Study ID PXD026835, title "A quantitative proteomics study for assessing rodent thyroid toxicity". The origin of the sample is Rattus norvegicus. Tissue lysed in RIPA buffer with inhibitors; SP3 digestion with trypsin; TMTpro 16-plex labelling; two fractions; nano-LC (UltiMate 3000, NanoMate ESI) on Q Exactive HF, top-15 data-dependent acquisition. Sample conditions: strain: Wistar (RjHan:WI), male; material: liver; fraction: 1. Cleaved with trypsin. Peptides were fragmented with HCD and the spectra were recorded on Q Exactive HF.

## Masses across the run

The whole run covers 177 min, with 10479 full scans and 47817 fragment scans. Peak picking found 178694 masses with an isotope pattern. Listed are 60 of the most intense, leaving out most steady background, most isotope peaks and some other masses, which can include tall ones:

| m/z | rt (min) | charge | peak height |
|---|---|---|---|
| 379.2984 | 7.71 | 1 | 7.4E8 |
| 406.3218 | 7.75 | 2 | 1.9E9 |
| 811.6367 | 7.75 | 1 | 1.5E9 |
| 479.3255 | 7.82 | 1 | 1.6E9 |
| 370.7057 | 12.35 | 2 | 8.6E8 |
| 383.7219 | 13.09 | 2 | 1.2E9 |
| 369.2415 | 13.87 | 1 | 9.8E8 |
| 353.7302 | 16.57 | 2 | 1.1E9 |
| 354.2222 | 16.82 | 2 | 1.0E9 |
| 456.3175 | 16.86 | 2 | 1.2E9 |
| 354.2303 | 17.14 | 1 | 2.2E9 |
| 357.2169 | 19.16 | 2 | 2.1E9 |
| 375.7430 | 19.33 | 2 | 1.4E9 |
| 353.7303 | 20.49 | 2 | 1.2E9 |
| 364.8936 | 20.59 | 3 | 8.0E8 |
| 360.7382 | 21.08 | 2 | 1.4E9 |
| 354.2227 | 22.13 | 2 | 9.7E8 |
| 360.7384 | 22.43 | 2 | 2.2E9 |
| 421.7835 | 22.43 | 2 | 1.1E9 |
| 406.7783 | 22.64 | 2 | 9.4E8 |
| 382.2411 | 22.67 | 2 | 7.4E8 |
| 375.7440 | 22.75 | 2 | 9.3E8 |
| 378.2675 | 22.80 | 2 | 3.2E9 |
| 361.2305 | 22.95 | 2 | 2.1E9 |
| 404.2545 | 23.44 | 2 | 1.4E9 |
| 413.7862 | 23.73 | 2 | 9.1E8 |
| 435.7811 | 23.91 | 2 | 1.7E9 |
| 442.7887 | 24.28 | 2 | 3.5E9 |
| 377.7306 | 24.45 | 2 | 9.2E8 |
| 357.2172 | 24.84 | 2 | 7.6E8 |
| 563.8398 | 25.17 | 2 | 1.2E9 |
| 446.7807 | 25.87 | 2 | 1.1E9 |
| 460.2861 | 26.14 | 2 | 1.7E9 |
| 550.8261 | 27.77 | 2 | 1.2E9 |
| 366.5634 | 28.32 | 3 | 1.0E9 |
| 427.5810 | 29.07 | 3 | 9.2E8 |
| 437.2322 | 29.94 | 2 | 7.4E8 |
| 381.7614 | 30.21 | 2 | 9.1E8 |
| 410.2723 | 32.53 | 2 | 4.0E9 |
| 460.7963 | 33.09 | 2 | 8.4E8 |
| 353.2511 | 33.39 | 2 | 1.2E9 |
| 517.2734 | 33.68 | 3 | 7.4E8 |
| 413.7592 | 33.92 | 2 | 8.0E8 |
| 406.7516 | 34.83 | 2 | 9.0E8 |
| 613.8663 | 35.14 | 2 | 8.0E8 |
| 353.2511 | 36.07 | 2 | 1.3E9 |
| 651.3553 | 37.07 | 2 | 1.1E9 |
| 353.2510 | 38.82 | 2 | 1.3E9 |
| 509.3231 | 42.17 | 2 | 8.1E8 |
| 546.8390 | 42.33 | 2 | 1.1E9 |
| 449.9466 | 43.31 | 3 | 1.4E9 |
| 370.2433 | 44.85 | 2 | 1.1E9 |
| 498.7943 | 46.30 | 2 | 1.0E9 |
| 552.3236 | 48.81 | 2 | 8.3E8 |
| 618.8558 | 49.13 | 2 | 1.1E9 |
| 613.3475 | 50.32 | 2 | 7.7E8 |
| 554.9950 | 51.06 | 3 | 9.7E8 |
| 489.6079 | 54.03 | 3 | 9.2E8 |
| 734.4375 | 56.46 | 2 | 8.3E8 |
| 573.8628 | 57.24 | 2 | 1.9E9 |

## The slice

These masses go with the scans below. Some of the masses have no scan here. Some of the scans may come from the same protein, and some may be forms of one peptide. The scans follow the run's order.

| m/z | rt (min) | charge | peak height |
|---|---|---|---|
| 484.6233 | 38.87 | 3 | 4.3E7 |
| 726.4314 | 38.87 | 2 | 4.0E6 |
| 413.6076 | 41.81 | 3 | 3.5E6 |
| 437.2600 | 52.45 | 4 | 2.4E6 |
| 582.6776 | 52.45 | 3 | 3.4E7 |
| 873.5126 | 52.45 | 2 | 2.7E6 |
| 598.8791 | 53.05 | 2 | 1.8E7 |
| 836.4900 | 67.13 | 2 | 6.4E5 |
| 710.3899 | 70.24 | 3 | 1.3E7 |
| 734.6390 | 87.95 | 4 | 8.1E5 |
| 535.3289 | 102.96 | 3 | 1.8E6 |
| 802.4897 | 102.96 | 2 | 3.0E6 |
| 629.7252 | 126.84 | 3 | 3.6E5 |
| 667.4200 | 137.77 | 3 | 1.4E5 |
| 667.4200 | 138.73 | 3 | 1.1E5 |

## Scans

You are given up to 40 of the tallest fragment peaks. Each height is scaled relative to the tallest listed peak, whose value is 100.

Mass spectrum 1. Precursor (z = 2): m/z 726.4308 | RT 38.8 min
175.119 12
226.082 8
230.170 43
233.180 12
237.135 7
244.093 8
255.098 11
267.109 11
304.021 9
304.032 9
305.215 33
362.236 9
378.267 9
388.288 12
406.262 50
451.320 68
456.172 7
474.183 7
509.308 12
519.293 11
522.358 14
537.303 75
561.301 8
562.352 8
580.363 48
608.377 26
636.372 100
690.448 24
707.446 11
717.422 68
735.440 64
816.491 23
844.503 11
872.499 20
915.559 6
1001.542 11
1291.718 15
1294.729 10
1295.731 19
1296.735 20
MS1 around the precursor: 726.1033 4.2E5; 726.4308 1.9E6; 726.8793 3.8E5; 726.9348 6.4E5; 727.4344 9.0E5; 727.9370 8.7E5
Annotation: y1 = 451.320, y2 = 580.363, y3 = 717.422, y4 = 816.491, y5 = 915.559, b1 = 406.262, b2 = 537.303, b3 = 636.372, b4 = 735.440, b5 = 872.499, b6 = 1001.542, y2-H2O = 562.352, b2-H2O = 519.293, a1 = 378.267, a2 = 509.308, a3 = 608.377, a4 = 707.446, a5 = 844.503, internal VH = 237.135, internal HE = 267.109, cleaved tag = 305.215
First choice: [+304.2071]-TMVVHEK[+304.2071], probability 0.99
Protein: Superoxide dismutase [Cu-Zn] (Sod1, P07632)

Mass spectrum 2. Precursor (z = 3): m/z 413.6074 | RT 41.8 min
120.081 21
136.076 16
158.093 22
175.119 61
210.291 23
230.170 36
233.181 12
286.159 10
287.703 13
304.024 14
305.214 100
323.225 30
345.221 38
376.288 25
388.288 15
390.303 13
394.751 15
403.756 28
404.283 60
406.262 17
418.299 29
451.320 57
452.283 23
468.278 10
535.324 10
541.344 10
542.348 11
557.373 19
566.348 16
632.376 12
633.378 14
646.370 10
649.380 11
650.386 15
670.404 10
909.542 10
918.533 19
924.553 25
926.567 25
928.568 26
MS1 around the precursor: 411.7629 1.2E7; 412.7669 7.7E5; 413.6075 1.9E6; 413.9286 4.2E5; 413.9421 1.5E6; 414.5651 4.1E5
Annotation: no assignments
First choice: no confident match

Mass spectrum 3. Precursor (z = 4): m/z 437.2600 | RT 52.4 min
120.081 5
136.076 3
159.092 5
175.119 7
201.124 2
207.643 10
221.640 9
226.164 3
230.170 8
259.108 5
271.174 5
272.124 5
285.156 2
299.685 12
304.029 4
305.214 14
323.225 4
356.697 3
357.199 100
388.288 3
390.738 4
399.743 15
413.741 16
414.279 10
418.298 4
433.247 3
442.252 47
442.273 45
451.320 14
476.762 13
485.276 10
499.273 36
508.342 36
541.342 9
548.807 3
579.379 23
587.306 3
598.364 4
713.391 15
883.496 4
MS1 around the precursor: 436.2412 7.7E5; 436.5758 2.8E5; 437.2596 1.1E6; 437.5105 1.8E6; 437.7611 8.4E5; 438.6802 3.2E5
Annotation: y1 = 451.320, y1++ = 226.164, y2 = 508.342, y3 = 579.379, b1 = 442.273, b1++ = 221.640, b2 = 541.342, b2++ = 271.174, b3 = 598.364, b3++ = 299.685, b4 = 713.391, b4++ = 357.199, b5++ = 413.741, b6 = 883.496, b6++ = 442.252, b7++ = 499.273, b8++ = 548.807, b6-H2O++ = 433.247, a1 = 414.279, internal VGD = 272.124, internal LGN = 285.156, cleaved tag = 305.214
First choice: [+304.2071]-HVGDLGNVAAGK[+304.2071], probability 0.99
Protein: Superoxide dismutase [Cu-Zn] (Sod1, P07632)

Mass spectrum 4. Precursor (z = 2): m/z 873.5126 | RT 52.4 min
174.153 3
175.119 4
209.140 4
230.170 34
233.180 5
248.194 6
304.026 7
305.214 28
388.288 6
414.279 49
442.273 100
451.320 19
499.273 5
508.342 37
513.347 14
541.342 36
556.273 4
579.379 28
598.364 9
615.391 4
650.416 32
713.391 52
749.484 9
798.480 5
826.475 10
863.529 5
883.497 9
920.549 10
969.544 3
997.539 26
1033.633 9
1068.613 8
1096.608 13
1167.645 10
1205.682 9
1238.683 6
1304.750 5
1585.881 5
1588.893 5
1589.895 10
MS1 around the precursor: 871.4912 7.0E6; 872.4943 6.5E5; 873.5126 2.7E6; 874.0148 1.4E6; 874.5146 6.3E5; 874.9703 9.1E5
The same neutral mass as scan 3, at another charge and at about the same time. Shared peaks include that scan's b2, b3, b4, b6, b7++, y1, y2 and y3.
Annotation: y1 = 451.320, y2 = 508.342, y3 = 579.379, y4 = 650.416, y5 = 749.484, y6 = 863.529, y7 = 920.549, y8 = 1033.633, y10 = 1205.682, y11 = 1304.750, b1 = 442.273, b2 = 541.342, b3 = 598.364, b4 = 713.391, b5 = 826.475, b6 = 883.497, b7 = 997.539, b7++ = 499.273, b8 = 1096.608, b9 = 1167.645, b10 = 1238.683, a1 = 414.279, a2 = 513.347, a5 = 798.480, a7 = 969.544, a8 = 1068.613, cleaved tag = 305.214
First choice: [+304.2071]-HVGDLGNVAAGK[+304.2071], probability 0.99
Protein: Superoxide dismutase [Cu-Zn] (Sod1, P07632)

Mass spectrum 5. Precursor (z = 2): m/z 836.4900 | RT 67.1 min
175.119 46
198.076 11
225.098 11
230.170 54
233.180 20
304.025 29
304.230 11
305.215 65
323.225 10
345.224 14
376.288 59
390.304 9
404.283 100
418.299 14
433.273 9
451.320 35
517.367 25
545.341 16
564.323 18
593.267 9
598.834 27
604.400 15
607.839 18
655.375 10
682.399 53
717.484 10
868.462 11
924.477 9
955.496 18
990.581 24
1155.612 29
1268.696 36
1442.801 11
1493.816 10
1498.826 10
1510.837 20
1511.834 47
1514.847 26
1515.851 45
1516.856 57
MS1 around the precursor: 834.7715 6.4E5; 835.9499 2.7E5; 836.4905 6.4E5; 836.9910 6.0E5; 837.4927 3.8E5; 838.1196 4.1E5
Annotation: y1 = 175.119, y3 = 345.224, y5 = 545.341, y6 = 682.399, y8 = 868.462, y9 = 955.496, y11 = 1155.612, y12 = 1268.696, b1 = 404.283, b2 = 517.367, b3 = 604.400, b4 = 717.484, b7 = 990.581, b8++ = 564.323, b9++ = 607.839, b9-H2O++ = 598.834, b10-H2O++ = 655.375, a1 = 376.288, internal HS = 225.098, cleaved tag = 305.215
First choice: [+304.2071]-VISLSGEHSIIGR, probability 0.99
Protein: Superoxide dismutase [Cu-Zn] (Sod1, P07632)

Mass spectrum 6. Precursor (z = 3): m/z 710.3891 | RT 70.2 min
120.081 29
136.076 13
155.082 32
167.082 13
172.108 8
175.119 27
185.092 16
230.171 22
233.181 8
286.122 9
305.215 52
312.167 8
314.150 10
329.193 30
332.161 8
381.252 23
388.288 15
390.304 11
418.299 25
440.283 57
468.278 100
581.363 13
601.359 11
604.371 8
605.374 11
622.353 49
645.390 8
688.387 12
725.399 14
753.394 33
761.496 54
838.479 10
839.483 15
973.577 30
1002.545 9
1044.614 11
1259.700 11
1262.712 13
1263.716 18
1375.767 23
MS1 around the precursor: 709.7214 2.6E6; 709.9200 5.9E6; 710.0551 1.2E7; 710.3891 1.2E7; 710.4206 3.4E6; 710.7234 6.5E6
Annotation: y1 = 175.119, y3 = 329.193, y4 = 761.496, y4++ = 381.252, y6 = 973.577, y7 = 1044.614, y10 = 1375.767, y10++ = 688.387, b1 = 468.278, b3 = 622.353, b4 = 753.394, y3-NH3 = 312.167, a1 = 440.283, a4 = 725.399, internal PG = 155.082, internal PS-H2O = 167.082, internal PS = 185.092, internal PGM = 286.122, internal PSF-H2O = 314.150, internal PSF = 332.161, internal PDK[+304.2071] = 645.390, imm F = 120.081, imm Y = 136.076, cleaved tag = 305.215
First choice: [+304.2071]-YPGMPSFAPDK[+304.2071]PGR as its M+1 isotope, probability 0.99
Protein: Serum paraoxonase/lactonase 3 (Pon3, Q68FP2)

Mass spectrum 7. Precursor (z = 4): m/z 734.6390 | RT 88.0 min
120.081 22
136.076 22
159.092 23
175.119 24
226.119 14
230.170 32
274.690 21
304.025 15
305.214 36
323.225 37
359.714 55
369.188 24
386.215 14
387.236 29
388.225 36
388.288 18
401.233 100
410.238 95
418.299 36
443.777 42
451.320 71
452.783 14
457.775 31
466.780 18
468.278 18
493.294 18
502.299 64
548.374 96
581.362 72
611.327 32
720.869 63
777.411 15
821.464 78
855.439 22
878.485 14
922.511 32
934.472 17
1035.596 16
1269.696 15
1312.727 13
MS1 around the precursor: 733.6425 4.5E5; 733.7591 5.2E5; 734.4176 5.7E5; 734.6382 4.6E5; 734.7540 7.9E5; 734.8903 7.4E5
Annotation: no assignments
First choice: none found
A peptide near this m/z would explain some peaks: [+304.2071]-IYHTIAYLTPLPQPNR, 3+, precursor 734.42. Ions: y1 = 175.119, y3 = 386.215, b2 = 581.362, y5 = 611.327, y7 = 821.464, y8 = 922.511, y9 = 1035.596, y11 = 1269.696

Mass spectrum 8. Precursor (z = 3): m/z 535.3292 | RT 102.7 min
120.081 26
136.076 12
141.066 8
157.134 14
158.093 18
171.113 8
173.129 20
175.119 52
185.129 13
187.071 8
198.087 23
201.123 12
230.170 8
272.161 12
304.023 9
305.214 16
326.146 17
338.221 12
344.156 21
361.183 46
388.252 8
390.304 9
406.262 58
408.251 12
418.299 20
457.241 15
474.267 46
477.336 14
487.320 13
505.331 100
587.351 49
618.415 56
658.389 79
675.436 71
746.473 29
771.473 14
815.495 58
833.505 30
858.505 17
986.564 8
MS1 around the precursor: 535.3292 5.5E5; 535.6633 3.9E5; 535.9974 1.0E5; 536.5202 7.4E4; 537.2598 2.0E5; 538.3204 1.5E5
Annotation: y1 = 175.119, y3 = 361.183, y4 = 474.267, y5 = 587.351, y6 = 658.389, y7 = 771.473, y8 = 858.505, y10 = 986.564, b1 = 406.262, b2 = 505.331, b3 = 618.415, b4 = 675.436, b5 = 746.473, b6 = 833.505, y1-NH3 = 158.093, y3-NH3 = 344.156, y4-NH3 = 457.241, b2-H2O = 487.320, b6-H2O = 815.495, a2 = 477.336, internal LA-CO = 157.134, internal LG = 171.113, internal SL-CO = 173.129, internal LA = 185.129, internal GE = 187.071, internal SL = 201.123, internal ASL = 272.161, cleaved tag = 305.214
First choice: [+304.2071]-TVLGASLALLGER, probability 0.99
Protein: Serum paraoxonase/lactonase 3 (Pon3, Q68FP2)

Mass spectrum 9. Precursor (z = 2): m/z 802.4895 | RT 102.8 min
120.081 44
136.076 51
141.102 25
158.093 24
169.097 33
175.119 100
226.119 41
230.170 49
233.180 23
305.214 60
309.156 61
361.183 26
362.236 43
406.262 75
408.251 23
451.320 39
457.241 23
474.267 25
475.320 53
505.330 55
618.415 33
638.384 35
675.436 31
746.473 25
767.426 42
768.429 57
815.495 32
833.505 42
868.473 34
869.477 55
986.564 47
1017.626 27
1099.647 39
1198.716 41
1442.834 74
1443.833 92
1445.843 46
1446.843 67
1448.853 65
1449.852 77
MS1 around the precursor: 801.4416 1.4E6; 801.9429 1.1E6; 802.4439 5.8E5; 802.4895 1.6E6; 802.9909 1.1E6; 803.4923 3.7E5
Same neutral mass as scan 8, in a different charge state and at about the same time. Recurring here: that scan's b3, b4, b5, b6, y1, y3, y4 and y10.
Annotation: y1 = 175.119, y3 = 361.183, y4 = 474.267, y10 = 986.564, y11 = 1099.647, y12 = 1198.716, b1 = 406.262, b2 = 505.330, b3 = 618.415, b4 = 675.436, b5 = 746.473, b6 = 833.505, b8 = 1017.626, y1-NH3 = 158.093, y4-NH3 = 457.241, b6-H2O = 815.495, cleaved tag = 305.214
First choice: [+304.2071]-TVLGASLALLGER, probability 0.99
Protein: Serum paraoxonase/lactonase 3 (Pon3, Q68FP2)

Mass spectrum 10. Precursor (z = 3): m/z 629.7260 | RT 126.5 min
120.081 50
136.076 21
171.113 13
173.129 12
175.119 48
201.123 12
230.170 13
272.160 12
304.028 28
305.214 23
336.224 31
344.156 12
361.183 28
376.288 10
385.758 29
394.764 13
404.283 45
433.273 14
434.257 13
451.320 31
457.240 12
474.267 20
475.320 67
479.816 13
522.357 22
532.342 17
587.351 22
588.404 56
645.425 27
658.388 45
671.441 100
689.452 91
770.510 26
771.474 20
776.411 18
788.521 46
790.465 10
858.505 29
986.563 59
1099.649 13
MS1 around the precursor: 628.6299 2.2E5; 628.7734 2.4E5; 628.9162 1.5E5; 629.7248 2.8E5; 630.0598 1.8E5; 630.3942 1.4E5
Relative to scan 8, the neutral mass is about 283.19 Da heavier. The peaks in common include scan 8's y1, y3, y4, y5, y6, y7, y8 and y10. Moved by the same mass: scan 8's b1 to 689.452 (b4 here), b2 to 788.521 (b5 here).
Annotation: y1 = 175.119, y3 = 361.183, y4 = 474.267, y5 = 587.351, y6 = 658.388, y7 = 771.474, y8 = 858.505, y10 = 986.563, y11 = 1099.649, b1 = 404.283, b2 = 475.320, b3 = 588.404, b4 = 689.452, b5 = 788.521, y3-NH3 = 344.156, y4-NH3 = 457.240, b4-H2O = 671.441, b5-H2O = 770.510, a1 = 376.288, internal LG = 171.113, internal TV-CO = 173.129, internal TV = 201.123, internal ASL = 272.160, cleaved tag = 305.214
First choice: [+304.2071]-VALTVLGASLALLGER, probability 0.99
Protein: Serum paraoxonase/lactonase 3 (Pon3, Q68FP2)

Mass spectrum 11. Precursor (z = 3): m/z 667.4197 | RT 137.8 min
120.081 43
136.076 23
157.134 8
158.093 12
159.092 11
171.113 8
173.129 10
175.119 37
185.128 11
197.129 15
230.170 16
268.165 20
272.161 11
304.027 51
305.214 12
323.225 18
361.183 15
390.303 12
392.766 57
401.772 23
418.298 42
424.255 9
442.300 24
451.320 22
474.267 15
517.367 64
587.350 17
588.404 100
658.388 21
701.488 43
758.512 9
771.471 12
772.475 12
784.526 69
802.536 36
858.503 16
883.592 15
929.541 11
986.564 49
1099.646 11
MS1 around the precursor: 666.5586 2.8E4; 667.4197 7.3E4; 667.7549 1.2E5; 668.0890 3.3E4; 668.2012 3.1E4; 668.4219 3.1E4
Relative to scan 10, this peptide measures about 113.08 Da heavier. Recurring here: scan 10's y3, y4, y5, y6, y7, y8, y10 and y11. Moved by the same mass: scan 10's b1 to 517.367 (b2 here), b2 to 588.404 (b3 here), b3 to 701.488 (b4 here), b4 to 802.536 (b5 here).
Annotation: y1 = 175.119, y3 = 361.183, y4 = 474.267, y5 = 587.350, y6 = 658.388, y7 = 771.471, y8 = 858.503, y9 = 929.541, y10 = 986.564, y11 = 1099.646, b1 = 418.298, b2 = 517.367, b3 = 588.404, b4 = 701.488, b5 = 802.536, y1-NH3 = 158.093, b5-H2O = 784.526, b6-H2O = 883.592, a1 = 390.303, internal AL-CO = 157.134, internal VA = 171.113, internal AL = 185.128, internal ASL = 272.161, cleaved tag = 305.214
First choice: [+304.2071]-LVALTVLGASLALLGER, probability 0.99
Protein: Serum paraoxonase/lactonase 3 (Pon3, Q68FP2)

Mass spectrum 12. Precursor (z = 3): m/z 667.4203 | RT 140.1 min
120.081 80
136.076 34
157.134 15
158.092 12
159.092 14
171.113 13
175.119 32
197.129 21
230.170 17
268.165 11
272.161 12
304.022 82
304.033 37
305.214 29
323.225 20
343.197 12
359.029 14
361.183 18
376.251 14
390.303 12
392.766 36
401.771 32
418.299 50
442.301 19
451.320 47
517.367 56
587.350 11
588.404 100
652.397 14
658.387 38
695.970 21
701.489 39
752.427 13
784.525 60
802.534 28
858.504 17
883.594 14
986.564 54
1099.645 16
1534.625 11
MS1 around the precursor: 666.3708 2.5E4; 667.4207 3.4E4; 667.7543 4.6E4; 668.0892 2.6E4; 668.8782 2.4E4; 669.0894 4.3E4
The same precursor as scan 11, but 2 min later. Recurring here: scan 11's b5, y1, y3, y5, y6, y8, y10 and y11.
Annotation: y1 = 175.119, y3 = 361.183, y5 = 587.350, y6 = 658.387, y8 = 858.504, y10 = 986.564, y11 = 1099.645, b1 = 418.299, b2 = 517.367, b3 = 588.404, b4 = 701.489, b5 = 802.534, y1-NH3 = 158.092, b5-H2O = 784.525, b6-H2O = 883.594, a1 = 390.303, internal VA = 171.113, internal ASL = 272.161, internal ASLA = 343.197, cleaved tag = 305.214
First choice: [+304.2071]-LVALTVLGASLALLGER, probability 0.99
Protein: Serum paraoxonase/lactonase 3 (Pon3, Q68FP2)

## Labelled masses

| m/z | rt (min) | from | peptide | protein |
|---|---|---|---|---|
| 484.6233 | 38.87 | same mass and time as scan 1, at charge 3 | [+304.2071]-TMVVHEK[+304.2071] | Sod1 |
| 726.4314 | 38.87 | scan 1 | [+304.2071]-TMVVHEK[+304.2071] | Sod1 |
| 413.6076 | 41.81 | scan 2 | no label | - |
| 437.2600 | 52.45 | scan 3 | [+304.2071]-HVGDLGNVAAGK[+304.2071] | Sod1 |
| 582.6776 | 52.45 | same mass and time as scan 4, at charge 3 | [+304.2071]-HVGDLGNVAAGK[+304.2071] | Sod1 |
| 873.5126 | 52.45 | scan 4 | [+304.2071]-HVGDLGNVAAGK[+304.2071] | Sod1 |
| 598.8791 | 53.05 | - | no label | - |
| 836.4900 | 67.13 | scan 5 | [+304.2071]-VISLSGEHSIIGR | Sod1 |
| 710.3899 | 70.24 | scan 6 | [+304.2071]-YPGMPSFAPDK[+304.2071]PGR as its M+1 isotope | Pon3 |
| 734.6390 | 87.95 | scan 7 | no label | - |
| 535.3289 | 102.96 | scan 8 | [+304.2071]-TVLGASLALLGER | Pon3 |
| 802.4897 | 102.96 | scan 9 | [+304.2071]-TVLGASLALLGER | Pon3 |
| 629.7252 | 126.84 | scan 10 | [+304.2071]-VALTVLGASLALLGER | Pon3 |
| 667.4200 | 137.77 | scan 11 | [+304.2071]-LVALTVLGASLALLGER | Pon3 |
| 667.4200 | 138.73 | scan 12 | [+304.2071]-LVALTVLGASLALLGER | Pon3 |

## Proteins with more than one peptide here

- Scans 1, 3, 4 and 5: 3 peptides of Superoxide dismutase [Cu-Zn] (Sod1, P07632). These scans cover residues 81-92 and 104-123 of its 154 residues.
- Scans 6, 8, 9, 10, 11 and 12: 4 peptides of Serum paraoxonase/lactonase 3 (Pon3, Q68FP2). These scans cover residues 4-20 and 71-84 of its 354 residues.